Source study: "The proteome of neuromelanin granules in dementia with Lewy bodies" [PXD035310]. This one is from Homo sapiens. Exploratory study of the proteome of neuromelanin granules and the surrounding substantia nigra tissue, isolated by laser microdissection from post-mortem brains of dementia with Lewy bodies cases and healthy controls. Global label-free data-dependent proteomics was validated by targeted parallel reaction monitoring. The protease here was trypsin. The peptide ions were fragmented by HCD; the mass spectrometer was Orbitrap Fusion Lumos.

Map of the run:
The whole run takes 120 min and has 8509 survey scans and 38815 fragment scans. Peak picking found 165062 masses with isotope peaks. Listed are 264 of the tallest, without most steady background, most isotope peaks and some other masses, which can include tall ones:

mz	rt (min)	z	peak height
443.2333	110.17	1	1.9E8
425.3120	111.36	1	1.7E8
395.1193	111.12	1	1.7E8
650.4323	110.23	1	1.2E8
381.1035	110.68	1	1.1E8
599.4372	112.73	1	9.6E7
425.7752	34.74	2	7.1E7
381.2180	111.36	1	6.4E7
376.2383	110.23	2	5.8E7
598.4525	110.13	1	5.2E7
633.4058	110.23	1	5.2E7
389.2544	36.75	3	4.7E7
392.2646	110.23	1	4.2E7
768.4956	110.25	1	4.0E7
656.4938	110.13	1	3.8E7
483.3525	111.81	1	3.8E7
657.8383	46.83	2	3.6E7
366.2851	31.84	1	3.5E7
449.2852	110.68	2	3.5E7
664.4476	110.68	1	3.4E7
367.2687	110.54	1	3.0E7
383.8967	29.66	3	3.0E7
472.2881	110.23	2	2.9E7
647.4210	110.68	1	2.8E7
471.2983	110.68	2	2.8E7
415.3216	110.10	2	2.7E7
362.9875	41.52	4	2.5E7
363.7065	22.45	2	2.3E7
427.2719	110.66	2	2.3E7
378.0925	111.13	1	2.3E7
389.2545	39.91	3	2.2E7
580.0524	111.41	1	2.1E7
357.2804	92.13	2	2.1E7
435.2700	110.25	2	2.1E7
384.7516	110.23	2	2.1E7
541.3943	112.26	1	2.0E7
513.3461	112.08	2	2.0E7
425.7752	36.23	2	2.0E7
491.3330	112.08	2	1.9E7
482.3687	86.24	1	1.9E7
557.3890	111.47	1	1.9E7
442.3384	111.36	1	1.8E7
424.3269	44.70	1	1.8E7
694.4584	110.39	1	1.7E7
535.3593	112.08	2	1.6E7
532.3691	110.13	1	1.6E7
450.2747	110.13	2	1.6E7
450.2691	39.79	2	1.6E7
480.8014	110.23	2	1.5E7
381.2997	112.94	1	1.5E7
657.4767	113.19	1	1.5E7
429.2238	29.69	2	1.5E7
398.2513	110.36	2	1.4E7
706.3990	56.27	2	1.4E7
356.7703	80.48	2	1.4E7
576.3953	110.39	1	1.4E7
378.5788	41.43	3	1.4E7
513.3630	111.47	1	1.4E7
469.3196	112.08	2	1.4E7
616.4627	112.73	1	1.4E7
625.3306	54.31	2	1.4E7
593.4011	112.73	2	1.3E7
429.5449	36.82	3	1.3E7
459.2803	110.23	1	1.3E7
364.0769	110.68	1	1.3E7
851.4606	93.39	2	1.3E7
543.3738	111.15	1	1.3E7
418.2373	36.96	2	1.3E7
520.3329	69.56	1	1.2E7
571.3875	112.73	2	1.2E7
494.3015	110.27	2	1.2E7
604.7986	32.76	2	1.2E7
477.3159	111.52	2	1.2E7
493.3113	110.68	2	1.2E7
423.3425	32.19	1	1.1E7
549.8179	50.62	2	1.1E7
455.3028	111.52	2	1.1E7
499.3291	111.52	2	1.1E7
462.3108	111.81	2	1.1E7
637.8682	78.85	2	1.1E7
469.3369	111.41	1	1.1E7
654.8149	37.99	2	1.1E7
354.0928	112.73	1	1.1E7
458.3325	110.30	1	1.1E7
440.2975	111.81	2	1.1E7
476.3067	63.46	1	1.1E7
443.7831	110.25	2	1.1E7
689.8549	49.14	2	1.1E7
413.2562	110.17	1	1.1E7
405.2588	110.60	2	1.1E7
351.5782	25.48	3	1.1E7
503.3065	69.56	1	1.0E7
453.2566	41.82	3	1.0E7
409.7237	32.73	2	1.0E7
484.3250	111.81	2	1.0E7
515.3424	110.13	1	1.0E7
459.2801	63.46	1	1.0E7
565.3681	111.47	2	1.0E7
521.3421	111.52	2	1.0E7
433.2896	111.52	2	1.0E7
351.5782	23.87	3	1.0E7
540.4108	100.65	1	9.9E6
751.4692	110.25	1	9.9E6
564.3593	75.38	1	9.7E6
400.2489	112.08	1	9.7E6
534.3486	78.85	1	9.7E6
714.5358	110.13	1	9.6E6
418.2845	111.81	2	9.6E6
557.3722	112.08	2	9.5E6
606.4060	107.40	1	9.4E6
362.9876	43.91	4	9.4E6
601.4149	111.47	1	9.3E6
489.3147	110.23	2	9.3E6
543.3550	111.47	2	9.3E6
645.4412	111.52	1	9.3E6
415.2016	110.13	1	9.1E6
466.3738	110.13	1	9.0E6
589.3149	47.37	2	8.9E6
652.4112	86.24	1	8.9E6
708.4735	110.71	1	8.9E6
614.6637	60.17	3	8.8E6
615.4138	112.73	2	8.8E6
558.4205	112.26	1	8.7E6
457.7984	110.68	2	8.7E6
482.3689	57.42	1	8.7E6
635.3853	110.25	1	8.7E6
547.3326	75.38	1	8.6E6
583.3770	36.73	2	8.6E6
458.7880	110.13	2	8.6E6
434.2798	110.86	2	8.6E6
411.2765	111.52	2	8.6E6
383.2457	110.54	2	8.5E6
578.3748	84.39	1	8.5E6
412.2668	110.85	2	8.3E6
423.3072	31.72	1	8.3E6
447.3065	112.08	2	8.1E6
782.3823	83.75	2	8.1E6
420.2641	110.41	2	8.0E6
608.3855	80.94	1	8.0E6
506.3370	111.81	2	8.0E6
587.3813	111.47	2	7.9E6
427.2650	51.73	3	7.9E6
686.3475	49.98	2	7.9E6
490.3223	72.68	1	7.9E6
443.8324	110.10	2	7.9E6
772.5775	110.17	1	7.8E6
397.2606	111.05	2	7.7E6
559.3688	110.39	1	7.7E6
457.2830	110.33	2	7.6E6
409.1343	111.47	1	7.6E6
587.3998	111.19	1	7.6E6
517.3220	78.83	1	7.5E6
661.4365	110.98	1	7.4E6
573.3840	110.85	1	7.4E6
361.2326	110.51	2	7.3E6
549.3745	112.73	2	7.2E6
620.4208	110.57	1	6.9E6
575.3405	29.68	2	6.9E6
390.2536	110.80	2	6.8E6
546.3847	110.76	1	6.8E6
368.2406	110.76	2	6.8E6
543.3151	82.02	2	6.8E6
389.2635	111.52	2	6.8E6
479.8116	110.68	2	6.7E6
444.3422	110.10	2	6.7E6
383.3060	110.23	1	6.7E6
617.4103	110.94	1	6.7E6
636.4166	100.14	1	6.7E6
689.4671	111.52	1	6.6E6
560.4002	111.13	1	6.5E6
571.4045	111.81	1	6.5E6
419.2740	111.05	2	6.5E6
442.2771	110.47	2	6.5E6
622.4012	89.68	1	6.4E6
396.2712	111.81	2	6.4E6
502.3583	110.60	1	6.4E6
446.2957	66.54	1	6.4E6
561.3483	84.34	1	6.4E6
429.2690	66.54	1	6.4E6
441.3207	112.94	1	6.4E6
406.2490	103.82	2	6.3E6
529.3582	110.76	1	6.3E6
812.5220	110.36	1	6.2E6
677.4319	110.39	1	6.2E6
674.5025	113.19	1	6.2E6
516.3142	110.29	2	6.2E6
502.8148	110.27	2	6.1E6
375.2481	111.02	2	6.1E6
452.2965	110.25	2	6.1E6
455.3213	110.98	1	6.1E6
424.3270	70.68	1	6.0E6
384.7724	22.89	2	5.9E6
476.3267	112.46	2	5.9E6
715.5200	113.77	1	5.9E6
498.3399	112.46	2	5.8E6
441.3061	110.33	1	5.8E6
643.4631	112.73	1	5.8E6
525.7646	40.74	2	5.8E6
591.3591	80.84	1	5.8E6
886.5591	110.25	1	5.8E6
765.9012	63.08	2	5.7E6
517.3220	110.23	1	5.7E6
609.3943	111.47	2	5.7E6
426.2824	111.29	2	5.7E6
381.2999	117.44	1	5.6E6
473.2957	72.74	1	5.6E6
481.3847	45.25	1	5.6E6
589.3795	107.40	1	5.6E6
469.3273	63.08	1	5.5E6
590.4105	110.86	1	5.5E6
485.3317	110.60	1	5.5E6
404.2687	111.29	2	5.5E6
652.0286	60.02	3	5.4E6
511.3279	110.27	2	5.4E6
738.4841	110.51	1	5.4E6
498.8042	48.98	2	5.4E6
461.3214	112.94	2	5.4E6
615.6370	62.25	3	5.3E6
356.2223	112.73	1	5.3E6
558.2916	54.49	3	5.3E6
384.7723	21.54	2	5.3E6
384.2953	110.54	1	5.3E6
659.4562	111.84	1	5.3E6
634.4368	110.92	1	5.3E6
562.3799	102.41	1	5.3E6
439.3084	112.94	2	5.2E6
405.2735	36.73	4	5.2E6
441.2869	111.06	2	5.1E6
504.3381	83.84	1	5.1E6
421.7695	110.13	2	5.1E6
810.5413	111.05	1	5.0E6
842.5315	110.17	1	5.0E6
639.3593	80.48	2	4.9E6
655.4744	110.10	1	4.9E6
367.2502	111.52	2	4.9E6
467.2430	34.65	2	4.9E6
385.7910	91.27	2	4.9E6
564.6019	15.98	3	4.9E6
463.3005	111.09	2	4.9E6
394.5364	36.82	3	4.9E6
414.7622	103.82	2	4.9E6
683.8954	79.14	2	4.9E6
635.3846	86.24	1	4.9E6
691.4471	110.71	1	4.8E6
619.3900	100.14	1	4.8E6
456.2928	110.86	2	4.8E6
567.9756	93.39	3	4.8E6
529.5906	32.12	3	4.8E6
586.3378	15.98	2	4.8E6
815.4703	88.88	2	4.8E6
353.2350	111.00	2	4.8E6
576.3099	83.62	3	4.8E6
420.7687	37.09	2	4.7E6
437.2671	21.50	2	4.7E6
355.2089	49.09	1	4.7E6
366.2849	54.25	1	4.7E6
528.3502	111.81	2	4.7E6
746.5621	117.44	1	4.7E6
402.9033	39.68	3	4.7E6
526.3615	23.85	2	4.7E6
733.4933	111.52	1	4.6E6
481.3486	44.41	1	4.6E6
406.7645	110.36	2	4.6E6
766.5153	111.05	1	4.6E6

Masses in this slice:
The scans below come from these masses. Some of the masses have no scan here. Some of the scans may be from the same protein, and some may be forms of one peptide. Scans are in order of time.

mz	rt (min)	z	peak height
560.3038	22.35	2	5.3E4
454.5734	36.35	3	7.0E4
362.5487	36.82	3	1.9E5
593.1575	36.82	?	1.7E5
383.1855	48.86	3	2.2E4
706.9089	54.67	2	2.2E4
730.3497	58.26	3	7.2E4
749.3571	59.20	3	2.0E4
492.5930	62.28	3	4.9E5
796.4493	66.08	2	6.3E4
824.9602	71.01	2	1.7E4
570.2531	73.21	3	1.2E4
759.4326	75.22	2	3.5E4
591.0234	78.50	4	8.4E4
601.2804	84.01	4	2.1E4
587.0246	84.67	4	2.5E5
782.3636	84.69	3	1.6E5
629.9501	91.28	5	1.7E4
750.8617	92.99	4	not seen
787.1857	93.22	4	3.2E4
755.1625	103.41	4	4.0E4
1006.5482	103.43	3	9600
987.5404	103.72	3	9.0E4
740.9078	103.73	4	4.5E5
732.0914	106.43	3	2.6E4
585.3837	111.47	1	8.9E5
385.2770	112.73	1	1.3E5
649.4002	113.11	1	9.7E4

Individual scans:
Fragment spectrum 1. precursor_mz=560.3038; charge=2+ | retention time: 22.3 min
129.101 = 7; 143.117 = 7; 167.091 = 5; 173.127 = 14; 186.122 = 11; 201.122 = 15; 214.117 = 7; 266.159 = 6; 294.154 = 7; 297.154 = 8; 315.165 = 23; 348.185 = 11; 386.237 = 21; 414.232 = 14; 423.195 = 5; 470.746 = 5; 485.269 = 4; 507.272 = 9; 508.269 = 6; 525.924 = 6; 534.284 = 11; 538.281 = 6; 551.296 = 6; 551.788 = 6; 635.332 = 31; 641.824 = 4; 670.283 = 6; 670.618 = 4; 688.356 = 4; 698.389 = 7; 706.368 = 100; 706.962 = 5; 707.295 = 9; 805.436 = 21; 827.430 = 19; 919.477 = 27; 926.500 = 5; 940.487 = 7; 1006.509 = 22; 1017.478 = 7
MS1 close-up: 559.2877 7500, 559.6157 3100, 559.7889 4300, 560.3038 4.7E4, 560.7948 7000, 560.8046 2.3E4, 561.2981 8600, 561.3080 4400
Putative peptide: LSNVATSVSNK
Reliability: 99%
From: Vesicular inhibitory amino acid transporter (SLC32A1, Q9H598)
Labelled peaks:
129.101 = 7 y1-H2O; 143.117 = 7 ?; 167.091 = 5 ?; 173.127 = 14 a2; 186.122 = 11 internal NV-CO; 201.122 = 15 b2; 214.117 = 7 internal NV; 266.159 = 6 ?; 294.154 = 7 ?; 297.154 = 8 b3-H2O; 315.165 = 23 b3; 348.185 = 11 y3; 386.237 = 21 a4; 414.232 = 14 b4; 423.195 = 5 ?; 470.746 = 5 ?; 485.269 = 4 b5; 507.272 = 9 ?; 508.269 = 6 ?; 525.924 = 6 ?; 534.284 = 11 y5; 538.281 = 6 ?; 551.296 = 6 precursor-H2O 2+; 551.788 = 6 precursor-NH3 2+; 635.332 = 31 y6; 641.824 = 4 ?; 670.283 = 6 ?; 670.618 = 4 ?; 688.356 = 4 y7-H2O; 698.389 = 7 ?; 706.368 = 100 y7; 706.962 = 5 ?; 707.295 = 9 ?; 805.436 = 21 y8; 827.430 = 19 ?; 919.477 = 27 y9; 926.500 = 5 ?; 940.487 = 7 ?; 1006.509 = 22 y10; 1017.478 = 7 ?

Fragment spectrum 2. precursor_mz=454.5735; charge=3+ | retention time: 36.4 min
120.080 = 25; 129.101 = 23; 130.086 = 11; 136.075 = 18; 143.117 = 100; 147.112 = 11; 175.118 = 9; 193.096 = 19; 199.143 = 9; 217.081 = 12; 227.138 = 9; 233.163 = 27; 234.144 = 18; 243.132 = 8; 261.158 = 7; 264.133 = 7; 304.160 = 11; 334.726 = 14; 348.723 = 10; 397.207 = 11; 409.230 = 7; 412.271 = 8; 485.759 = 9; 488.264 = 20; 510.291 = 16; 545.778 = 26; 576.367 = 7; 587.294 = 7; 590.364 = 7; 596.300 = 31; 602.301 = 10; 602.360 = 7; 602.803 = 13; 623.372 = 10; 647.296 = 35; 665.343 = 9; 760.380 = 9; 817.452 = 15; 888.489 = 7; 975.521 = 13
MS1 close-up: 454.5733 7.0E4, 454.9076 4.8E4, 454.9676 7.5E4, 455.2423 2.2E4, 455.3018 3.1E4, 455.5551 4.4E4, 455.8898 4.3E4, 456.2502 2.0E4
Putative peptide: [Carbamidomethyl]-ITDSAGHILYSK
Reliability: 85%
From: Transmembrane emp24 domain-containing protein 10 (TMED10, P49755)
Labelled peaks:
120.080 = 25 ?; 129.101 = 23 y1-H2O; 130.086 = 11 y1-NH3; 136.075 = 18 immonium Y; 143.117 = 100 a1; 147.112 = 11 y1; 175.118 = 9 ?; 193.096 = 19 ?; 199.143 = 9 ?; 217.081 = 12 internal TD; 227.138 = 9 ?; 233.163 = 27 ?; 234.144 = 18 y2; 243.132 = 8 ?; 261.158 = 7 ?; 264.133 = 7 ?; 304.160 = 11 ?; 334.726 = 14 ?; 348.723 = 10 ?; 397.207 = 11 y3; 409.230 = 7 y7 2+; 412.271 = 8 ?; 485.759 = 9 ?; 488.264 = 20 y9 2+; 510.291 = 16 y4; 545.778 = 26 y10 2+; 576.367 = 7 ?; 587.294 = 7 y11-H2O 2+; 590.364 = 7 ?; 596.300 = 31 y11 2+; 602.301 = 10 ?; 602.360 = 7 ?; 602.803 = 13 ?; 623.372 = 10 y5; 647.296 = 35 ?; 665.343 = 9 ?; 760.380 = 9 ?; 817.452 = 15 y7; 888.489 = 7 y8; 975.521 = 13 y9

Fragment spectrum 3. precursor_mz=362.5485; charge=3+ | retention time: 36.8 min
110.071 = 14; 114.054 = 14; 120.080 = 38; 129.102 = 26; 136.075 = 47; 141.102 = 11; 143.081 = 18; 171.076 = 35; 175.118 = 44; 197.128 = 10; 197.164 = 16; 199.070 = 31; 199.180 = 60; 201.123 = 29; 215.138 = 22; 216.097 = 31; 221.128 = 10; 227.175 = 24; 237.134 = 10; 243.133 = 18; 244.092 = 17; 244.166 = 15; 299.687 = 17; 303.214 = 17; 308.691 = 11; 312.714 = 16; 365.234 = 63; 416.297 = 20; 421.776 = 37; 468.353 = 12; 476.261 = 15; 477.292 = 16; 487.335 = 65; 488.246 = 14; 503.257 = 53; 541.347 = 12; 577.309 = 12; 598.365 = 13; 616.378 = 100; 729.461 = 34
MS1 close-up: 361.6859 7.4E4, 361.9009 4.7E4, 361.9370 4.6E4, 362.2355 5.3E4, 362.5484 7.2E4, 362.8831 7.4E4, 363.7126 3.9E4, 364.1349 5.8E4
Putative peptide: [Carbamidomethyl]-GELLEAIKR
Reliability: 70%
From: Superoxide dismutase [Mn], mitochondrial (SOD2, P04179), if the peptide is right
Labelled peaks:
110.071 = 14 ?; 114.054 = 14 ?; 120.080 = 38 ?; 129.102 = 26 ?; 136.075 = 47 ?; 141.102 = 11 ?; 143.081 = 18 ?; 171.076 = 35 ?; 175.118 = 44 y1; 197.128 = 10 ?; 197.164 = 16 ?; 199.070 = 31 ?; 199.180 = 60 internal LL-CO; 201.123 = 29 ?; 215.138 = 22 internal EL-CO; 216.097 = 31 a2; 221.128 = 10 ?; 227.175 = 24 internal LL; 237.134 = 10 ?; 243.133 = 18 internal EL; 244.092 = 17 b2; 244.166 = 15 ?; 299.687 = 17 y5-H2O 2+; 303.214 = 17 y2; 308.691 = 11 y5 2+; 312.714 = 16 ?; 365.234 = 63 y6 2+; 416.297 = 20 y3; 421.776 = 37 y7 2+; 468.353 = 12 ?; 476.261 = 15 ?; 477.292 = 16 y8-H2O 2+; 487.335 = 65 y4; 488.246 = 14 ?; 503.257 = 53 ?; 541.347 = 12 ?; 577.309 = 12 ?; 598.365 = 13 y5-H2O; 616.378 = 100 y5; 729.461 = 34 y6

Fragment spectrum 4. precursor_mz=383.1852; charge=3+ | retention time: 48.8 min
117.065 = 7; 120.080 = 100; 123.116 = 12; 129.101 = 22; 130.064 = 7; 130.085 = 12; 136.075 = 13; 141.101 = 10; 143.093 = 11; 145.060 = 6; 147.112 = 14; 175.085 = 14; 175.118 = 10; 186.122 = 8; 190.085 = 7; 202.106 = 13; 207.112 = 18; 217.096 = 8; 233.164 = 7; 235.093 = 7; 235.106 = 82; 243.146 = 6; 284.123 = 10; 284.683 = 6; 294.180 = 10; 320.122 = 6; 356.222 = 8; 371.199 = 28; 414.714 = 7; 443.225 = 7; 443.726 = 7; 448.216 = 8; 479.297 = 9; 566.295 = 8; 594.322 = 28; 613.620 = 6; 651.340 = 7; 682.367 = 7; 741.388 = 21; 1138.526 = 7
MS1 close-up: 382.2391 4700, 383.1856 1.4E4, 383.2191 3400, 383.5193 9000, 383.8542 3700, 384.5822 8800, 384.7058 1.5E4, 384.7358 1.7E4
Putative peptide: DFGSFDK[Carbamidomethyl]FK
Reliability: 70%
From: Superoxide dismutase [Mn], mitochondrial (SOD2, P04179), if the peptide is right
Labelled peaks:
117.065 = 7 internal GS-CO; 120.080 = 100 immonium F; 123.116 = 12 ?; 129.101 = 22 y1-H2O; 130.064 = 7 ?; 130.085 = 12 y1-NH3; 136.075 = 13 ?; 141.101 = 10 ?; 143.093 = 11 ?; 145.060 = 6 internal GS; 147.112 = 14 y1; 175.085 = 14 ?; 175.118 = 10 ?; 186.122 = 8 ?; 190.085 = 7 ?; 202.106 = 13 ?; 207.112 = 18 ?; 217.096 = 8 ?; 233.164 = 7 ?; 235.093 = 7 ?; 235.106 = 82 a2; 243.146 = 6 ?; 284.123 = 10 ?; 284.683 = 6 ?; 294.180 = 10 y2; 320.122 = 6 b3; 356.222 = 8 ?; 371.199 = 28 y5 2+; 414.714 = 7 y6 2+; 443.225 = 7 y7 2+; 443.726 = 7 y7 2+ iso1; 448.216 = 8 internal FDK[Carbamidomethyl]; 479.297 = 9 y3; 566.295 = 8 ?; 594.322 = 28 y4; 613.620 = 6 ?; 651.340 = 7 ?; 682.367 = 7 ?; 741.388 = 21 y5; 1138.526 = 7 ?

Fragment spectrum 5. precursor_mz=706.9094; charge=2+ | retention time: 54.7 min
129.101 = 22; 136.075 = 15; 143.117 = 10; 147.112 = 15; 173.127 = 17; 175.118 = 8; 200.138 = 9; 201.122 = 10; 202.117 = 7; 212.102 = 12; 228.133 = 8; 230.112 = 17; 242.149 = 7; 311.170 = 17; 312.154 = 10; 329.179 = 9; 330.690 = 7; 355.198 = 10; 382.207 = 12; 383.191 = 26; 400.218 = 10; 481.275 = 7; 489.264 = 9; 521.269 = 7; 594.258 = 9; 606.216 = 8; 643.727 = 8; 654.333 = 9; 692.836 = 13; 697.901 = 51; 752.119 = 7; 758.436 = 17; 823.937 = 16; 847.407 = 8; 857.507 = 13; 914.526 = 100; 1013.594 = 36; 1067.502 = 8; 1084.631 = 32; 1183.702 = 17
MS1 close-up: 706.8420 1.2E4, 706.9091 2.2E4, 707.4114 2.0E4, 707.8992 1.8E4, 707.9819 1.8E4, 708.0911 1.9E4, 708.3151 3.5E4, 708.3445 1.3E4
Putative peptide: QTVAVGVIK[Formyl]NVEK
Reliability: 90%
From: Elongation factor 1-alpha 2 (EEF1A2, Q05639)
Labelled peaks:
129.101 = 22 y1-H2O; 136.075 = 15 ?; 143.117 = 10 ?; 147.112 = 15 y1; 173.127 = 17 internal TV-CO; 175.118 = 8 ?; 200.138 = 9 ?; 201.122 = 10 internal TV; 202.117 = 7 a2; 212.102 = 12 b2-H2O; 228.133 = 8 internal AVG; 230.112 = 17 b2; 242.149 = 7 ?; 311.170 = 17 b3-H2O; 312.154 = 10 b3-NH3; 329.179 = 9 b3; 330.690 = 7 ?; 355.198 = 10 ?; 382.207 = 12 b4-H2O; 383.191 = 26 b4-NH3; 400.218 = 10 b4; 481.275 = 7 b5-H2O; 489.264 = 9 y4; 521.269 = 7 ?; 594.258 = 9 ?; 606.216 = 8 ?; 643.727 = 8 ?; 654.333 = 9 ?; 692.836 = 13 ?; 697.901 = 51 precursor-H2O 2+; 752.119 = 7 ?; 758.436 = 17 y6; 823.937 = 16 ?; 847.407 = 8 ?; 857.507 = 13 y7; 914.526 = 100 y8; 1013.594 = 36 y9; 1067.502 = 8 ?; 1084.631 = 32 y10; 1183.702 = 17 y11

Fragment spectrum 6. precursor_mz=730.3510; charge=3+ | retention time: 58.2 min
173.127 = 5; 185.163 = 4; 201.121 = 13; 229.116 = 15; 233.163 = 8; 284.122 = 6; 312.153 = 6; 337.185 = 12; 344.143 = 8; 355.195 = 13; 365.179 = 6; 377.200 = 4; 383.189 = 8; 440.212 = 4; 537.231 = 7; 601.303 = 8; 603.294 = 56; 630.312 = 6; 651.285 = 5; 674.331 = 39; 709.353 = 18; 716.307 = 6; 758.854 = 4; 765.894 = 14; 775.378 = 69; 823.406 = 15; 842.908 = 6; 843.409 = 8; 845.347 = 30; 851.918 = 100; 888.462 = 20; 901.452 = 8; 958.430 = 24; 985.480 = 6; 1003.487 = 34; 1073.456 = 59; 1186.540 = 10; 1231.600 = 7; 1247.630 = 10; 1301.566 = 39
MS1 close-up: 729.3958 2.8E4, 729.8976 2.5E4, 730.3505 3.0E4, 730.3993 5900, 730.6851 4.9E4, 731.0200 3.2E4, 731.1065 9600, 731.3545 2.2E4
Putative peptide: KAEEEEEIDIDLTAPETEK
Reliability: 99%
From: Purkinje cell protein 4-like protein 1 (PCP4L1, A6NKN8)
Labelled peaks:
173.127 = 5 ?; 185.163 = 4 ?; 201.121 = 13 internal ID-CO; 229.116 = 15 internal ID; 233.163 = 8 ?; 284.122 = 6 ?; 312.153 = 6 b3-NH3; 337.185 = 12 ?; 344.143 = 8 internal DID; 355.195 = 13 ?; 365.179 = 6 ?; 377.200 = 4 y3; 383.189 = 8 ?; 440.212 = 4 b4-H2O; 537.231 = 7 b9 2+; 601.303 = 8 ?; 603.294 = 56 y5; 630.312 = 6 ?; 651.285 = 5 b11 2+; 674.331 = 39 y6; 709.353 = 18 ?; 716.307 = 6 b6; 758.854 = 4 ?; 765.894 = 14 ?; 775.378 = 69 y7; 823.406 = 15 ?; 842.908 = 6 ?; 843.409 = 8 ?; 845.347 = 30 b7; 851.918 = 100 ?; 888.462 = 20 y8; 901.452 = 8 ?; 958.430 = 24 b8; 985.480 = 6 y9-H2O; 1003.487 = 34 y9; 1073.456 = 59 b9; 1186.540 = 10 b10; 1231.600 = 7 y11; 1247.630 = 10 ?; 1301.566 = 39 b11

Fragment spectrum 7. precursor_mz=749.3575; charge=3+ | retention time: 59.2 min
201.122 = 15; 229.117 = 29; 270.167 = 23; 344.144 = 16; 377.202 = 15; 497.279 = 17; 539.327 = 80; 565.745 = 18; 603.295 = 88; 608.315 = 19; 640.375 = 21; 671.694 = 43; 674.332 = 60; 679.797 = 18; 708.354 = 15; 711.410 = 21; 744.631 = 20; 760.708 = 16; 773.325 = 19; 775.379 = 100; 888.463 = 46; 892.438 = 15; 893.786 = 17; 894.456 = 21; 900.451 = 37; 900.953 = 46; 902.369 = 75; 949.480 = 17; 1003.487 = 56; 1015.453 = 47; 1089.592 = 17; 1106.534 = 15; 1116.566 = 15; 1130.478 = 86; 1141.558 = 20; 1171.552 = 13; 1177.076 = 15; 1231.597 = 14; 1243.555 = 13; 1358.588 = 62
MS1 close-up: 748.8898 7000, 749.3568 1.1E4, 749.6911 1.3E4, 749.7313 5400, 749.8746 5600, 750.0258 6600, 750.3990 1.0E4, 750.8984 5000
Putative peptide: K[Carbamidomethyl]AEEEEEIDIDLTAPETEK
Reliability: 20%
Close rivals: KAEEEE[Carbamidomethyl]EIDIDLTAPETEK - 10%; KAE[Carbamidomethyl]EEEEIDIDLTAPETEK - 10%; KAEE[Carbamidomethyl]EEEIDIDLTAPETEK - 10%
From: Purkinje cell protein 4-like protein 1 (PCP4L1, A6NKN8), if the peptide is right
Labelled peaks (best match):
201.122 = 15 internal ID-CO; 229.117 = 29 internal ID; 270.167 = 23 ?; 344.144 = 16 internal DID; 377.202 = 15 y3; 497.279 = 17 ?; 539.327 = 80 ?; 565.745 = 18 b9 2+; 603.295 = 88 y5; 608.315 = 19 ?; 640.375 = 21 ?; 671.694 = 43 ?; 674.332 = 60 y6; 679.797 = 18 b11 2+; 708.354 = 15 ?; 711.410 = 21 ?; 744.631 = 20 ?; 760.708 = 16 ?; 773.325 = 19 b6; 775.379 = 100 y7; 888.463 = 46 y8; 892.438 = 15 ?; 893.786 = 17 ?; 894.456 = 21 ?; 900.451 = 37 ?; 900.953 = 46 ?; 902.369 = 75 b7; 949.480 = 17 ?; 1003.487 = 56 y9; 1015.453 = 47 b8; 1089.592 = 17 ?; 1106.534 = 15 ?; 1116.566 = 15 y10; 1130.478 = 86 b9; 1141.558 = 20 ?; 1171.552 = 13 ?; 1177.076 = 15 ?; 1231.597 = 14 y11; 1243.555 = 13 b10; 1358.588 = 62 b11

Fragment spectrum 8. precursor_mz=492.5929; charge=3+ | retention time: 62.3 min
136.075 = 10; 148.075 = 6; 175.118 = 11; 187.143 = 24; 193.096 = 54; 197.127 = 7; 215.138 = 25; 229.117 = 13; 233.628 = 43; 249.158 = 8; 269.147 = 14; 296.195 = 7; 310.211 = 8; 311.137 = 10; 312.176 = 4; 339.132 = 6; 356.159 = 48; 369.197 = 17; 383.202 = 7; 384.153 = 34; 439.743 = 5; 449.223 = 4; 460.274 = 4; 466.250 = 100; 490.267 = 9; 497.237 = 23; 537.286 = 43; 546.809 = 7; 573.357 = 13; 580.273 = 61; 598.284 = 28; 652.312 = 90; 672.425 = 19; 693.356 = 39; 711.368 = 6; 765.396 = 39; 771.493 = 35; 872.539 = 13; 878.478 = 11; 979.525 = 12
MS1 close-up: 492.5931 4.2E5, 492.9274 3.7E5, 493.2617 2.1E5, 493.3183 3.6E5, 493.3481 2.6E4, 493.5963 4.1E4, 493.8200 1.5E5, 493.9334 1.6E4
Putative peptide: [Carbamidomethyl]-YYITIIDAPGHR
Reliability: 75%
From: Elongation factor 1-alpha 2 (EEF1A2, Q05639), if the peptide is right
Labelled peaks:
136.075 = 10 immonium Y; 148.075 = 6 ?; 175.118 = 11 y1; 187.143 = 24 internal IT-CO; 193.096 = 54 a1; 197.127 = 7 internal IT-H2O; 215.138 = 25 internal IT; 229.117 = 13 internal ID; 233.628 = 43 y4 2+; 249.158 = 8 ?; 269.147 = 14 y5 2+; 296.195 = 7 ?; 310.211 = 8 ?; 311.137 = 10 ?; 312.176 = 4 y2; 339.132 = 6 ?; 356.159 = 48 a2; 369.197 = 17 y3; 383.202 = 7 y7 2+; 384.153 = 34 b2; 439.743 = 5 y8 2+; 449.223 = 4 y4-NH3; 460.274 = 4 ?; 466.250 = 100 y4; 490.267 = 9 y9 2+; 497.237 = 23 b3; 537.286 = 43 y5; 546.809 = 7 y10 2+; 573.357 = 13 ?; 580.273 = 61 b4-H2O; 598.284 = 28 b4; 652.312 = 90 y6; 672.425 = 19 ?; 693.356 = 39 b5-H2O; 711.368 = 6 b5; 765.396 = 39 y7; 771.493 = 35 ?; 872.539 = 13 ?; 878.478 = 11 y8; 979.525 = 12 y9

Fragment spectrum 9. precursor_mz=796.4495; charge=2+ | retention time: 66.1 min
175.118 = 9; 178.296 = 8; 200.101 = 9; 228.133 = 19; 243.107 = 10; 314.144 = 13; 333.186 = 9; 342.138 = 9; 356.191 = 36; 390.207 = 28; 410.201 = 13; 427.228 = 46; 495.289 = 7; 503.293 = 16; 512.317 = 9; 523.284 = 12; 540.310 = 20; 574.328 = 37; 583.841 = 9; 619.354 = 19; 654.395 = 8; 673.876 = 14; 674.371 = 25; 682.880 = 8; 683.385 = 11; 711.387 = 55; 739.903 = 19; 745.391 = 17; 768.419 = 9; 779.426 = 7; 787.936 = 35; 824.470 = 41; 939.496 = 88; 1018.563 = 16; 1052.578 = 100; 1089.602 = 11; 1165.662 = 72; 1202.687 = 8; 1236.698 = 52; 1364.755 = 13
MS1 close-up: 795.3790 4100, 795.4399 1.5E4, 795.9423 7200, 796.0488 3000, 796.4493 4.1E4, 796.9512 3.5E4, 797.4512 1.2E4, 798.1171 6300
Putative peptide: LNQALLDLHALGSAR
Reliability: 99%
From: Ferritin light chain (FTL, P02792)
Labelled peaks:
175.118 = 9 y1; 178.296 = 8 ?; 200.101 = 9 internal QA; 228.133 = 19 b2; 243.107 = 10 internal NQ; 314.144 = 13 internal NQA; 333.186 = 9 y3; 342.138 = 9 ?; 356.191 = 36 b3; 390.207 = 28 y4; 410.201 = 13 b4-NH3; 427.228 = 46 b4; 495.289 = 7 ?; 503.293 = 16 y5; 512.317 = 9 a5; 523.284 = 12 b5-NH3; 540.310 = 20 b5; 574.328 = 37 y6; 583.841 = 9 ?; 619.354 = 19 ?; 654.395 = 8 ?; 673.876 = 14 b13 2+; 674.371 = 25 y13-NH3 2+; 682.880 = 8 y13 2+; 683.385 = 11 y13 2+ iso1; 711.387 = 55 y7; 739.903 = 19 y14 2+; 745.391 = 17 ?; 768.419 = 9 b7; 779.426 = 7 ?; 787.936 = 35 precursor-NH3 2+; 824.470 = 41 y8; 939.496 = 88 y9; 1018.563 = 16 b9; 1052.578 = 100 y10; 1089.602 = 11 b10; 1165.662 = 72 y11; 1202.687 = 8 b11; 1236.698 = 52 y12; 1364.755 = 13 y13

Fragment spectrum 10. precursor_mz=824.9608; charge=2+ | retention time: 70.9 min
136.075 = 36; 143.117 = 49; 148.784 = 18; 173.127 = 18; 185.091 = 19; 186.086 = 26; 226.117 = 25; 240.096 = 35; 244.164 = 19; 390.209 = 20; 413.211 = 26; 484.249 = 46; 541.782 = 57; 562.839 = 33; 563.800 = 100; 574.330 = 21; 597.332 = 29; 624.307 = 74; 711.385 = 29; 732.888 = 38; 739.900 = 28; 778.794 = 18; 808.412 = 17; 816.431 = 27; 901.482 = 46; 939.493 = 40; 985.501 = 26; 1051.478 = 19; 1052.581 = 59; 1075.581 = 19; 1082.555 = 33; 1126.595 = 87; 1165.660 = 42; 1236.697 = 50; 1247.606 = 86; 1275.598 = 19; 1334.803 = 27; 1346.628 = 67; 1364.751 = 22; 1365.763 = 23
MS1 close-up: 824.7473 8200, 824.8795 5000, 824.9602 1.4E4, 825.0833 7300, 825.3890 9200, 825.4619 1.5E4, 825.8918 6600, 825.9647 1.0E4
Against scan 9, this peptide measures about 57.02 Da heavier. Recurring here: scan 9's y6, y7, y9, y10, y11, y12, y13 and y14 2+. Shifted by that mass: that scan's b3 to 413.211, b4 to 484.249, b5 to 597.332, b9 to 1075.581.
Putative peptide: [Carbamidomethyl]-LNQALLDLHALGSAR
Reliability: 85%
From: Ferritin light chain (FTL, P02792)
Labelled peaks:
136.075 = 36 ?; 143.117 = 49 a1; 148.784 = 18 ?; 173.127 = 18 ?; 185.091 = 19 ?; 186.086 = 26 ?; 226.117 = 25 ?; 240.096 = 35 ?; 244.164 = 19 ?; 390.209 = 20 y4; 413.211 = 26 b3; 484.249 = 46 b4; 541.782 = 57 ?; 562.839 = 33 ?; 563.800 = 100 ?; 574.330 = 21 y6; 597.332 = 29 b5; 624.307 = 74 ?; 711.385 = 29 y7; 732.888 = 38 ?; 739.900 = 28 y14 2+; 778.794 = 18 ?; 808.412 = 17 b7-NH3; 816.431 = 27 ?; 901.482 = 46 ?; 939.493 = 40 y9; 985.501 = 26 ?; 1051.478 = 19 ?; 1052.581 = 59 y10; 1075.581 = 19 b9; 1082.555 = 33 ?; 1126.595 = 87 ?; 1165.660 = 42 y11; 1236.697 = 50 y12; 1247.606 = 86 ?; 1275.598 = 19 ?; 1334.803 = 27 ?; 1346.628 = 67 ?; 1364.751 = 22 y13; 1365.763 = 23 y13 iso1

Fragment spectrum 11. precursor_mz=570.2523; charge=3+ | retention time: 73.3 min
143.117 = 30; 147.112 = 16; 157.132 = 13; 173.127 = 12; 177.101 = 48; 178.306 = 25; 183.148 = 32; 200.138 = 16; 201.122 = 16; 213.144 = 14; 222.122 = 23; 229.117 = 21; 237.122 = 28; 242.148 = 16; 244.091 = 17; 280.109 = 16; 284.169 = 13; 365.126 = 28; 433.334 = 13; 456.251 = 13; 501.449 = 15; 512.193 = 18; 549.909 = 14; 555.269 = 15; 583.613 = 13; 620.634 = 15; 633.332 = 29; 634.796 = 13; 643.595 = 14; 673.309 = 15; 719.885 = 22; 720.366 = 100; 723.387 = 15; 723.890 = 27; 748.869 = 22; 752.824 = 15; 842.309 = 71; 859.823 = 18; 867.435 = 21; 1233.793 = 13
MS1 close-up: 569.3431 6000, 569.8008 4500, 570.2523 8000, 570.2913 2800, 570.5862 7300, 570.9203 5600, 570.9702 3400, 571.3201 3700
Putative peptide: [Carbamidomethyl]-FC[Carbamidomethyl]FSNEFSTFTHK
Reliability: 90%
From: Transmembrane emp24 domain-containing protein 7 (TMED7, Q9Y3B3) (or a close relative)
Labelled peaks:
143.117 = 30 ?; 147.112 = 16 y1; 157.132 = 13 ?; 173.127 = 12 ?; 177.101 = 48 a1; 178.306 = 25 ?; 183.148 = 32 ?; 200.138 = 16 ?; 201.122 = 16 ?; 213.144 = 14 ?; 222.122 = 23 ?; 229.117 = 21 ?; 237.122 = 28 ?; 242.148 = 16 ?; 244.091 = 17 internal NE; 280.109 = 16 ?; 284.169 = 13 y2; 365.126 = 28 b2; 433.334 = 13 ?; 456.251 = 13 ?; 501.449 = 15 ?; 512.193 = 18 b3; 549.909 = 14 ?; 555.269 = 15 ?; 583.613 = 13 ?; 620.634 = 15 ?; 633.332 = 29 y5; 634.796 = 13 ?; 643.595 = 14 ?; 673.309 = 15 ?; 719.885 = 22 ?; 720.366 = 100 y6; 723.387 = 15 ?; 723.890 = 27 ?; 748.869 = 22 ?; 752.824 = 15 y12 2+; 842.309 = 71 b6; 859.823 = 18 ?; 867.435 = 21 y7; 1233.793 = 13 ?

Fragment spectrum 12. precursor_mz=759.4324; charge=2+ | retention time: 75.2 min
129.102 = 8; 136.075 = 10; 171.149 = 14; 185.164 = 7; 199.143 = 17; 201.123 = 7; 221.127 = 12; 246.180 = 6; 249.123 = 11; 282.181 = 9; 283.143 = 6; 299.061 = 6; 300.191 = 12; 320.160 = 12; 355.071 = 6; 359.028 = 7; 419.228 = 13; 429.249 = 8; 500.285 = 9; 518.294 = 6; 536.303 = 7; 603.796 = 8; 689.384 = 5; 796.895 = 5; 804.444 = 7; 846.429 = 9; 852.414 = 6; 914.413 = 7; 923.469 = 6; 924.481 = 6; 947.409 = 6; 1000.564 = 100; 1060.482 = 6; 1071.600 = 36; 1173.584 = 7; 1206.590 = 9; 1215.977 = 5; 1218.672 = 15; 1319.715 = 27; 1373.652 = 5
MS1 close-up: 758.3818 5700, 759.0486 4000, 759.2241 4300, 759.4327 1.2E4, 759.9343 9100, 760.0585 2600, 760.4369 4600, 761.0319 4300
Putative peptide: VVTFAPVNITTEVK
Reliability: 90%
From: Elongation factor 1-alpha 2 (EEF1A2, Q05639)
Labelled peaks:
129.102 = 8 y1-H2O; 136.075 = 10 ?; 171.149 = 14 a2; 185.164 = 7 ?; 199.143 = 17 b2; 201.123 = 7 internal VT; 221.127 = 12 internal TF-CO; 246.180 = 6 y2; 249.123 = 11 internal TF; 282.181 = 9 b3-H2O; 283.143 = 6 ?; 299.061 = 6 ?; 300.191 = 12 b3; 320.160 = 12 internal TFA; 355.071 = 6 ?; 359.028 = 7 ?; 419.228 = 13 internal VTFA; 429.249 = 8 b4-H2O; 500.285 = 9 b5-H2O; 518.294 = 6 b5; 536.303 = 7 y10 2+; 603.796 = 8 ?; 689.384 = 5 ?; 796.895 = 5 ?; 804.444 = 7 y7; 846.429 = 9 ?; 852.414 = 6 ?; 914.413 = 7 ?; 923.469 = 6 ?; 924.481 = 6 ?; 947.409 = 6 ?; 1000.564 = 100 y9; 1060.482 = 6 ?; 1071.600 = 36 y10; 1173.584 = 7 ?; 1206.590 = 9 ?; 1215.977 = 5 ?; 1218.672 = 15 y11; 1319.715 = 27 y12; 1373.652 = 5 ?

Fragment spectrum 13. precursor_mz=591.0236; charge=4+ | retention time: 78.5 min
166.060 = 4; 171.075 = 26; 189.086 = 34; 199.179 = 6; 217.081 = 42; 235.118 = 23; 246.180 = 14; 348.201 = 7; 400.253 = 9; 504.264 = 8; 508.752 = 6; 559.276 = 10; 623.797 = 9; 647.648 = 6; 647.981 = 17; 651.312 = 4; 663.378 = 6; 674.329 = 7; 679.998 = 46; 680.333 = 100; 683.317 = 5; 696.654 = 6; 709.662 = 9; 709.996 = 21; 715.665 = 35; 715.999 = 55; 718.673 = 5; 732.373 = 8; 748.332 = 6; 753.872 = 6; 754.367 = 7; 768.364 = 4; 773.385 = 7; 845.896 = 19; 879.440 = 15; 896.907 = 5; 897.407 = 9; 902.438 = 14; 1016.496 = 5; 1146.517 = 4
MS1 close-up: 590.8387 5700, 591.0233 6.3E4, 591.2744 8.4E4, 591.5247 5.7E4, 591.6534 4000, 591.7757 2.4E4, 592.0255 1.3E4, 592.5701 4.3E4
Putative peptide: TDP[Oxidation]HLC[Carbamidomethyl]DFLETHFLDEEVK
Reliability: 45%
Close rivals: TDPH[Oxidation]LC[Carbamidomethyl]DFLETHFLDEEVK - 25%
From: Ferritin light chain (FTL, P02792), if the peptide is right
Labelled peaks (best match):
166.060 = 4 ?; 171.075 = 26 ?; 189.086 = 34 a2; 199.179 = 6 ?; 217.081 = 42 b2; 235.118 = 23 ?; 246.180 = 14 y2; 348.201 = 7 ?; 400.253 = 9 ?; 504.264 = 8 y4; 508.752 = 6 y8 2+; 559.276 = 10 y9 2+; 623.797 = 9 y10 2+; 647.648 = 6 ?; 647.981 = 17 ?; 651.312 = 4 ?; 663.378 = 6 ?; 674.329 = 7 ?; 679.998 = 46 ?; 680.333 = 100 y11 2+; 683.317 = 5 ?; 696.654 = 6 ?; 709.662 = 9 ?; 709.996 = 21 ?; 715.665 = 35 y17 3+; 715.999 = 55 y17 3+ iso1; 718.673 = 5 ?; 732.373 = 8 y6; 748.332 = 6 ?; 753.872 = 6 y12 2+; 754.367 = 7 y12 2+ iso1; 768.364 = 4 ?; 773.385 = 7 ?; 845.896 = 19 ?; 879.440 = 15 y7; 896.907 = 5 ?; 897.407 = 9 ?; 902.438 = 14 ?; 1016.496 = 5 y8; 1146.517 = 4 ?

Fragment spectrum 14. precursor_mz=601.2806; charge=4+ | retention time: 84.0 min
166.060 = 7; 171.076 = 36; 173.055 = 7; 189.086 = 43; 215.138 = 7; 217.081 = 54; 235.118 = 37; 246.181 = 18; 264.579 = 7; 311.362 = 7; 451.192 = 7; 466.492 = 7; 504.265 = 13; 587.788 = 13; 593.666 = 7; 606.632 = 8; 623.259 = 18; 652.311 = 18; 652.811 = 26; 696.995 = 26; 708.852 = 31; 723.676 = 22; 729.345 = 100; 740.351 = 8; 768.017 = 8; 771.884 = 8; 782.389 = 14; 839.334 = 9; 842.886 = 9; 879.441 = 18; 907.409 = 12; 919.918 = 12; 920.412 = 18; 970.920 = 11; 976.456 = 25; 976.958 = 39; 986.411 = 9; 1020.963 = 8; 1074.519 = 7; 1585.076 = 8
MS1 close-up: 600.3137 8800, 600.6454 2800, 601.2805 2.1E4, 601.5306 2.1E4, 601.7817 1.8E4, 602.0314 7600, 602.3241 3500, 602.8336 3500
Putative peptide: TDPHLC[Carbamidomethyl]DFLETH[Carbamidomethyl]FLDEEVK
Reliability: 70%
From: Ferritin light chain (FTL, P02792), if the peptide is right
Labelled peaks:
166.060 = 7 ?; 171.076 = 36 ?; 173.055 = 7 ?; 189.086 = 43 a2; 215.138 = 7 ?; 217.081 = 54 b2; 235.118 = 37 internal PH; 246.181 = 18 y2; 264.579 = 7 ?; 311.362 = 7 ?; 451.192 = 7 b4; 466.492 = 7 ?; 504.265 = 13 y4; 587.788 = 13 y9 2+; 593.666 = 7 ?; 606.632 = 8 ?; 623.259 = 18 internal PHLC[Carbamidomethyl]D; 652.311 = 18 y10 2+; 652.811 = 26 y10 2+ iso1; 696.995 = 26 y16 3+; 708.852 = 31 y11 2+; 723.676 = 22 ?; 729.345 = 100 y17 3+; 740.351 = 8 ?; 768.017 = 8 ?; 771.884 = 8 ?; 782.389 = 14 y12 2+; 839.334 = 9 b7; 842.886 = 9 ?; 879.441 = 18 y7; 907.409 = 12 ?; 919.918 = 12 y14 2+; 920.412 = 18 ?; 970.920 = 11 ?; 976.456 = 25 y15 2+; 976.958 = 39 y15 2+ iso1; 986.411 = 9 ?; 1020.963 = 8 ?; 1074.519 = 7 ?; 1585.076 = 8 ?

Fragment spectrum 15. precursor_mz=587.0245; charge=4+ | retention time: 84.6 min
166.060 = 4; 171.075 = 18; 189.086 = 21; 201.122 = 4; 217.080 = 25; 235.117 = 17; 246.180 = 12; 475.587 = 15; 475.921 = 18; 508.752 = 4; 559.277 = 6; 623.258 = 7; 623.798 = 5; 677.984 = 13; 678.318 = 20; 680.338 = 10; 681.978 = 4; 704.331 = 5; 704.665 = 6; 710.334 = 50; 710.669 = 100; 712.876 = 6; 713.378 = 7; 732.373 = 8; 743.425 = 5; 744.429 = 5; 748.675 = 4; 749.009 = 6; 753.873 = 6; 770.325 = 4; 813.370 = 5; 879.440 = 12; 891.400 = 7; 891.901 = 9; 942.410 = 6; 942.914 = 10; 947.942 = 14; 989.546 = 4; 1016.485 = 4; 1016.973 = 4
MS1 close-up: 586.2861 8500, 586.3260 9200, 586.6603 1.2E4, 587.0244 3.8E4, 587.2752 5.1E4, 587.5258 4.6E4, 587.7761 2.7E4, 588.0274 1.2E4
Putative peptide: TDPHLC[Carbamidomethyl]DFLETHFLDEEVK
Reliability: 99%
From: Ferritin light chain (FTL, P02792)
Labelled peaks:
166.060 = 4 ?; 171.075 = 18 ?; 189.086 = 21 a2; 201.122 = 4 ?; 217.080 = 25 b2; 235.117 = 17 internal PH; 246.180 = 12 y2; 475.587 = 15 ?; 475.921 = 18 ?; 508.752 = 4 y8 2+; 559.277 = 6 y9 2+; 623.258 = 7 internal PHLC[Carbamidomethyl]D; 623.798 = 5 y10 2+; 677.984 = 13 y16 3+; 678.318 = 20 y16 3+ iso1; 680.338 = 10 y11 2+; 681.978 = 4 ?; 704.331 = 5 ?; 704.665 = 6 ?; 710.334 = 50 y17 3+; 710.669 = 100 y17 3+ iso1; 712.876 = 6 ?; 713.378 = 7 ?; 732.373 = 8 y6; 743.425 = 5 ?; 744.429 = 5 ?; 748.675 = 4 y18 3+; 749.009 = 6 y18 3+ iso1; 753.873 = 6 y12 2+; 770.325 = 4 internal PHLC[Carbamidomethyl]DF; 813.370 = 5 ?; 879.440 = 12 y7; 891.400 = 7 y14 2+; 891.901 = 9 y14 2+ iso1; 942.410 = 6 ?; 942.914 = 10 ?; 947.942 = 14 y15 2+; 989.546 = 4 ?; 1016.485 = 4 ?; 1016.973 = 4 ?

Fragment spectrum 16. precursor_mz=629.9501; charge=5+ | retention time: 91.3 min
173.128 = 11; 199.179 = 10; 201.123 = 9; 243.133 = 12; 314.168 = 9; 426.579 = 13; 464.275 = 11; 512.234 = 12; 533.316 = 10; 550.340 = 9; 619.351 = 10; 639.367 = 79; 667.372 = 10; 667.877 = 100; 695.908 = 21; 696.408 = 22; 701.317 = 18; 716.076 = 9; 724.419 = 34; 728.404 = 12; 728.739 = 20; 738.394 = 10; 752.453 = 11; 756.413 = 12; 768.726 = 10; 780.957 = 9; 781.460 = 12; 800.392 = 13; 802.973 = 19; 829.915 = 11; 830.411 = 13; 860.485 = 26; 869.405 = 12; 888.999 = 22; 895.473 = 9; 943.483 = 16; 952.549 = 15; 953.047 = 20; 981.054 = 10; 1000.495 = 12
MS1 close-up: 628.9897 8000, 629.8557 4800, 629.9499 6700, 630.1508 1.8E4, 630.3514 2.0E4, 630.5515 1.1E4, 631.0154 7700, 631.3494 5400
Putative peptide: [Carbamidomethyl]-KEGNASGVSLLEALDTILPPTRPTDKPLR
Reliability: 15%
Close rivals: K[Carbamidomethyl]EGNASGVSLLEALDTILPPTRPTDKPLR - 5%; KE[Carbamidomethyl]GNASGVSLLEALDTILPPTRPTDKPLR - 5%
From: Elongation factor 1-alpha 2 (EEF1A2, Q05639), if the peptide is right
Labelled peaks (best match):
173.128 = 11 ?; 199.179 = 10 ?; 201.123 = 9 ?; 243.133 = 12 ?; 314.168 = 9 internal LEA; 426.579 = 13 y11 3+; 464.275 = 11 y12 3+; 512.234 = 12 ?; 533.316 = 10 ?; 550.340 = 9 ?; 619.351 = 10 ?; 639.367 = 79 y11 2+; 667.372 = 10 ?; 667.877 = 100 ?; 695.908 = 21 y12 2+; 696.408 = 22 y12 2+ iso1; 701.317 = 18 b7; 716.076 = 9 y19 3+; 724.419 = 34 ?; 728.404 = 12 ?; 728.739 = 20 ?; 738.394 = 10 ?; 752.453 = 11 y13 2+; 756.413 = 12 ?; 768.726 = 10 ?; 780.957 = 9 ?; 781.460 = 12 ?; 800.392 = 13 b8; 802.973 = 19 y14 2+; 829.915 = 11 ?; 830.411 = 13 ?; 860.485 = 26 y15 2+; 869.405 = 12 b9-H2O; 888.999 = 22 ?; 895.473 = 9 ?; 943.483 = 16 ?; 952.549 = 15 y17 2+; 953.047 = 20 y17 2+ iso1; 981.054 = 10 ?; 1000.495 = 12 b10

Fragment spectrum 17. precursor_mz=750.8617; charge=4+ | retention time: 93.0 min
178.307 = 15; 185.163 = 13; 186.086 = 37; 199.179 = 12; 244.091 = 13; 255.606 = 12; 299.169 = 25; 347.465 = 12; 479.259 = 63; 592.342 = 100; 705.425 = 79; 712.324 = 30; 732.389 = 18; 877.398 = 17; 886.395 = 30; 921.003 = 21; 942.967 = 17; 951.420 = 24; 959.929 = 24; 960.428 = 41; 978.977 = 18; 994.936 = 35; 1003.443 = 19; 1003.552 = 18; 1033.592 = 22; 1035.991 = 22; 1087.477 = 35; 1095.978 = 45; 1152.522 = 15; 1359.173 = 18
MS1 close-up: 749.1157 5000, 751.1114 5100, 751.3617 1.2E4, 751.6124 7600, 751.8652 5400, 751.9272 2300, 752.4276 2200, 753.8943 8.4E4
Putative peptide: no confident match

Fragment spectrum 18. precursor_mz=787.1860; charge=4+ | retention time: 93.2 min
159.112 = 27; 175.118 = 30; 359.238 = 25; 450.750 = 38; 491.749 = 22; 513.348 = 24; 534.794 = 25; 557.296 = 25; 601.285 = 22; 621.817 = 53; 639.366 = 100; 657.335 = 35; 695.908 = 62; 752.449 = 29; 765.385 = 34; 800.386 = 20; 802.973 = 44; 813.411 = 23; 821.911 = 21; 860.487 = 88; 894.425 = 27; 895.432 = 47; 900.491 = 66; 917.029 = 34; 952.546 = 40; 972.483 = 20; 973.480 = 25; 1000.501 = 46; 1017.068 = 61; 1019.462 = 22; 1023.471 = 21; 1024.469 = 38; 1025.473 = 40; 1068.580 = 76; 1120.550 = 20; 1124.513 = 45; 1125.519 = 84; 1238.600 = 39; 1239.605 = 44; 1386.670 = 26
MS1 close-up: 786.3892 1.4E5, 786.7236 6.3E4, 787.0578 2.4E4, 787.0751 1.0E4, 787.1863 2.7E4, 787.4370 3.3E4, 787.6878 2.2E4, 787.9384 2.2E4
Putative peptide: none found

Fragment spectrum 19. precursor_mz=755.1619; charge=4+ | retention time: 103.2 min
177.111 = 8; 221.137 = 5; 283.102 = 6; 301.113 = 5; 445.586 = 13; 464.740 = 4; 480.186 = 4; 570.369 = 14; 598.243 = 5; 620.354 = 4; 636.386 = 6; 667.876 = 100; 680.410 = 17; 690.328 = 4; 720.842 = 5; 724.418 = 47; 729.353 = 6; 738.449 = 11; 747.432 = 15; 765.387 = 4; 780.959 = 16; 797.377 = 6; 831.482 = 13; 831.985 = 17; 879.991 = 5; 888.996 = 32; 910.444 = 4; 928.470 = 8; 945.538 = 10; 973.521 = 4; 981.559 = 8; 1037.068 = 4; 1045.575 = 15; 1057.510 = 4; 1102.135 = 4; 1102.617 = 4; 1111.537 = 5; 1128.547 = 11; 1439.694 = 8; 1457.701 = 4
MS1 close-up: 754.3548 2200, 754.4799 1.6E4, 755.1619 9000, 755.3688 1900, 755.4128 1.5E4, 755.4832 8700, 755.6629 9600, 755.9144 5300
Putative peptide: EGNASGVSLLEALDTILPPTRPTDK[Carbamidomethyl]PLR
Reliability: 35%
From: Elongation factor 1-alpha 2 (EEF1A2, Q05639), if the peptide is right
Labelled peaks:
177.111 = 8 ?; 221.137 = 5 ?; 283.102 = 6 b3-H2O; 301.113 = 5 b3; 445.586 = 13 y11 3+; 464.740 = 4 ?; 480.186 = 4 ?; 570.369 = 14 y4; 598.243 = 5 b7-NH3; 620.354 = 4 ?; 636.386 = 6 ?; 667.876 = 100 y11 2+; 680.410 = 17 ?; 690.328 = 4 ?; 720.842 = 5 ?; 724.418 = 47 y12 2+; 729.353 = 6 ?; 738.449 = 11 ?; 747.432 = 15 ?; 765.387 = 4 ?; 780.959 = 16 y13 2+; 797.377 = 6 b9-H2O; 831.482 = 13 y14 2+; 831.985 = 17 y14 2+ iso1; 879.991 = 5 y15-H2O 2+; 888.996 = 32 y15 2+; 910.444 = 4 ?; 928.470 = 8 b10; 945.538 = 10 y16 2+; 973.521 = 4 ?; 981.559 = 8 ?; 1037.068 = 4 y18-NH3 2+; 1045.575 = 15 y18 2+; 1057.510 = 4 b11; 1102.135 = 4 ?; 1102.617 = 4 ?; 1111.537 = 5 ?; 1128.547 = 11 b12; 1439.694 = 8 b15-H2O; 1457.701 = 4 b15

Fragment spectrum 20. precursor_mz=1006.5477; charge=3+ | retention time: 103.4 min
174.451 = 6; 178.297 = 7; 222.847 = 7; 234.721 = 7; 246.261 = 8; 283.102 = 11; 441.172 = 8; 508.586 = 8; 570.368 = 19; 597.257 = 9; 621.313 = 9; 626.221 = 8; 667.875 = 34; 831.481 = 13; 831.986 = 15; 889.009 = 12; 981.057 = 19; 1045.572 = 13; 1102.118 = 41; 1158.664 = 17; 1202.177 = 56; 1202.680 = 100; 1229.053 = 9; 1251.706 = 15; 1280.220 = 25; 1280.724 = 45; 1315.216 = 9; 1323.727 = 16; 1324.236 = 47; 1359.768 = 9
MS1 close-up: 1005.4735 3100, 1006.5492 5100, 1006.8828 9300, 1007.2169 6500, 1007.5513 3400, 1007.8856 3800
Putative peptide: EGNASGVSLLEALDTILPPTRPTDK[Carbamidomethyl]PLR
Reliability: 35%
From: Elongation factor 1-alpha 2 (EEF1A2, Q05639), if the peptide is right
Labelled peaks:
174.451 = 6 ?; 178.297 = 7 ?; 222.847 = 7 ?; 234.721 = 7 ?; 246.261 = 8 ?; 283.102 = 11 b3-H2O; 441.172 = 8 b5-H2O; 508.586 = 8 ?; 570.368 = 19 y4; 597.257 = 9 b7-H2O; 621.313 = 9 ?; 626.221 = 8 ?; 667.875 = 34 y11 2+; 831.481 = 13 y14 2+; 831.986 = 15 y14 2+ iso1; 889.009 = 12 ?; 981.057 = 19 y17 2+; 1045.572 = 13 y18 2+; 1102.118 = 41 y19 2+; 1158.664 = 17 y20 2+; 1202.177 = 56 y21 2+; 1202.680 = 100 y21 2+ iso1; 1229.053 = 9 ?; 1251.706 = 15 y22 2+; 1280.220 = 25 y23 2+; 1280.724 = 45 y23 2+ iso1; 1315.216 = 9 y24-NH3 2+; 1323.727 = 16 y24 2+; 1324.236 = 47 y24 2+ iso1; 1359.768 = 9 ?

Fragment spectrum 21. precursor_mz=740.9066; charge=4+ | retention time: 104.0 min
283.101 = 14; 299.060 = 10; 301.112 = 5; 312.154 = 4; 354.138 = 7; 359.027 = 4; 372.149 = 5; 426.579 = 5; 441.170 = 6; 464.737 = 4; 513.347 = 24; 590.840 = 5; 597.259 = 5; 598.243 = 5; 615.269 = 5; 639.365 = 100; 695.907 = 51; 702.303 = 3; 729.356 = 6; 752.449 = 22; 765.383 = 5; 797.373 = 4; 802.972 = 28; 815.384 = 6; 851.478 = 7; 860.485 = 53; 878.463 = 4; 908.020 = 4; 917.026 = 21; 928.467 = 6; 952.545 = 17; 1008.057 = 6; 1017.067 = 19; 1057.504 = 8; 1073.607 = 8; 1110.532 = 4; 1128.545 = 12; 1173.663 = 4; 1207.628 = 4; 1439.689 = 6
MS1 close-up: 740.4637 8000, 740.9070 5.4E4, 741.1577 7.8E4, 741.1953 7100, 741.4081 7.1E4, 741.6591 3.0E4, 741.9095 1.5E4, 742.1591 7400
Putative peptide: EGNASGVSLLEALDTILPPTRPTDKPLR
Reliability: 99%
From: Elongation factor 1-alpha 2 (EEF1A2, Q05639)
Labelled peaks:
283.101 = 14 b3-H2O; 299.060 = 10 ?; 301.112 = 5 b3; 312.154 = 4 ?; 354.138 = 7 b4-H2O; 359.027 = 4 ?; 372.149 = 5 b4; 426.579 = 5 y11 3+; 441.170 = 6 b5-H2O; 464.737 = 4 ?; 513.347 = 24 y4; 590.840 = 5 y10 2+; 597.259 = 5 b7-H2O; 598.243 = 5 b7-NH3; 615.269 = 5 b7; 639.365 = 100 y11 2+; 695.907 = 51 y12 2+; 702.303 = 3 b8; 729.356 = 6 ?; 752.449 = 22 y13 2+; 765.383 = 5 ?; 797.373 = 4 b9-H2O; 802.972 = 28 y14 2+; 815.384 = 6 b9; 851.478 = 7 y15-H2O 2+; 860.485 = 53 y15 2+; 878.463 = 4 ?; 908.020 = 4 y16-H2O 2+; 917.026 = 21 y16 2+; 928.467 = 6 b10; 952.545 = 17 y17 2+; 1008.057 = 6 y18-H2O 2+; 1017.067 = 19 y18 2+; 1057.504 = 8 b11; 1073.607 = 8 y19 2+; 1110.532 = 4 b12-H2O; 1128.545 = 12 b12; 1173.663 = 4 y21 2+; 1207.628 = 4 ?; 1439.689 = 6 b15-H2O

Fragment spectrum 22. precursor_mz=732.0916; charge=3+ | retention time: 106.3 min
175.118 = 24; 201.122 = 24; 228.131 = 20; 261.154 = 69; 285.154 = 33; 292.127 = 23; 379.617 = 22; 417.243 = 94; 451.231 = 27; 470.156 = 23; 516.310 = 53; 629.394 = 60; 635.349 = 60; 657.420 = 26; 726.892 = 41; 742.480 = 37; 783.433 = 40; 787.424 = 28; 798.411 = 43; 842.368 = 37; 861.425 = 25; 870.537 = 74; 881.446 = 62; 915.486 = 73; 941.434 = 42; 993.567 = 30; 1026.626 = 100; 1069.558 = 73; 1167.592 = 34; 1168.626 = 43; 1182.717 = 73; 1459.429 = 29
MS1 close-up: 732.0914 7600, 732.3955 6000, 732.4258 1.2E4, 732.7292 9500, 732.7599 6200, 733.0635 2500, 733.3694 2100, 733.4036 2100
Putative peptide: EHALLAYTLGVK[Formyl]QLIVGVNK
Reliability: 90%
From: Elongation factor 1-alpha 2 (EEF1A2, Q05639) (or a close relative)
Labelled peaks:
175.118 = 24 ?; 201.122 = 24 ?; 228.131 = 20 ?; 261.154 = 69 y2; 285.154 = 33 internal K[Formyl]Q; 292.127 = 23 ?; 379.617 = 22 ?; 417.243 = 94 y4; 451.231 = 27 b4; 470.156 = 23 ?; 516.310 = 53 y5; 629.394 = 60 y6; 635.349 = 60 b6; 657.420 = 26 ?; 726.892 = 41 b13 2+; 742.480 = 37 y7; 783.433 = 40 b14 2+; 787.424 = 28 ?; 798.411 = 43 b7; 842.368 = 37 ?; 861.425 = 25 ?; 870.537 = 74 y8; 881.446 = 62 b8-H2O; 915.486 = 73 ?; 941.434 = 42 ?; 993.567 = 30 ?; 1026.626 = 100 y9; 1069.558 = 73 b10; 1167.592 = 34 ?; 1168.626 = 43 b11; 1182.717 = 73 y11; 1459.429 = 29 ?

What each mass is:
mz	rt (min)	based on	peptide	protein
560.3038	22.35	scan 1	LSNVATSVSNK	SLC32A1
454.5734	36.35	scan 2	[Carbamidomethyl]-ITDSAGHILYSK	TMED10
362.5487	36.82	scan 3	[Carbamidomethyl]-GELLEAIKR (uncertain)	SOD2, if the peptide is right
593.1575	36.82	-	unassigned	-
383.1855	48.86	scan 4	DFGSFDK[Carbamidomethyl]FK (uncertain)	SOD2, if the peptide is right
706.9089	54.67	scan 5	QTVAVGVIK[Formyl]NVEK	EEF1A2
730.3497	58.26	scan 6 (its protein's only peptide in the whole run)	KAEEEEEIDIDLTAPETEK	PCP4L1 (rests on one peptide)
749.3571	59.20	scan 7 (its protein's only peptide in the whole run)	K[Carbamidomethyl]AEEEEEIDIDLTAPETEK (only a guess)	PCP4L1, if the peptide is right (rests on one peptide)
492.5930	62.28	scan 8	[Carbamidomethyl]-YYITIIDAPGHR (uncertain)	EEF1A2, if the peptide is right
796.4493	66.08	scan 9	LNQALLDLHALGSAR	FTL
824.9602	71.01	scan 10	[Carbamidomethyl]-LNQALLDLHALGSAR	FTL
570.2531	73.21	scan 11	[Carbamidomethyl]-FC[Carbamidomethyl]FSNEFSTFTHK	TMED7 (or a close relative)
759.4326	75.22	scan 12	VVTFAPVNITTEVK	EEF1A2
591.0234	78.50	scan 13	TDP[Oxidation]HLC[Carbamidomethyl]DFLETHFLDEEVK (only a guess)	FTL, if the peptide is right
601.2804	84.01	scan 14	TDPHLC[Carbamidomethyl]DFLETH[Carbamidomethyl]FLDEEVK (uncertain)	FTL, if the peptide is right
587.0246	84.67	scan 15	TDPHLC[Carbamidomethyl]DFLETHFLDEEVK	FTL
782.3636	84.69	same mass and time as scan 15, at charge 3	TDPHLC[Carbamidomethyl]DFLETHFLDEEVK	FTL
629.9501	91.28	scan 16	[Carbamidomethyl]-KEGNASGVSLLEALDTILPPTRPTDKPLR (only a guess)	EEF1A2, if the peptide is right
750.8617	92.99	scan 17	unassigned	-
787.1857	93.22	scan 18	unassigned	-
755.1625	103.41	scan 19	EGNASGVSLLEALDTILPPTRPTDK[Carbamidomethyl]PLR (only a guess)	EEF1A2, if the peptide is right
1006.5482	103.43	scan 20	EGNASGVSLLEALDTILPPTRPTDK[Carbamidomethyl]PLR (only a guess)	EEF1A2, if the peptide is right
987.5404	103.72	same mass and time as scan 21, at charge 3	EGNASGVSLLEALDTILPPTRPTDKPLR	EEF1A2
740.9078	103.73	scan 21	EGNASGVSLLEALDTILPPTRPTDKPLR	EEF1A2
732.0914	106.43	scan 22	EHALLAYTLGVK[Formyl]QLIVGVNK	EEF1A2 (or a close relative)
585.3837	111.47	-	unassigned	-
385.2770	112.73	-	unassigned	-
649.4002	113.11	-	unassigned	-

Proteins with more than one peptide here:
- Scans 5, 12, 21 and 22: 4 peptides of Elongation factor 1-alpha 2 (EEF1A2, Q05639). These scans cover residues 135-154, 220-247, 277-290 and 431-443 of its 463 residues. 1 of the peptides could also come from a close relative. Scans 8, 16, 19 and 20 may belong here too.
- Scans 9, 10 and 15: 2 peptides of Ferritin light chain (FTL, P02792). These scans cover residues 107-140 of its 175 residues. Scans 13 and 14 may belong here too.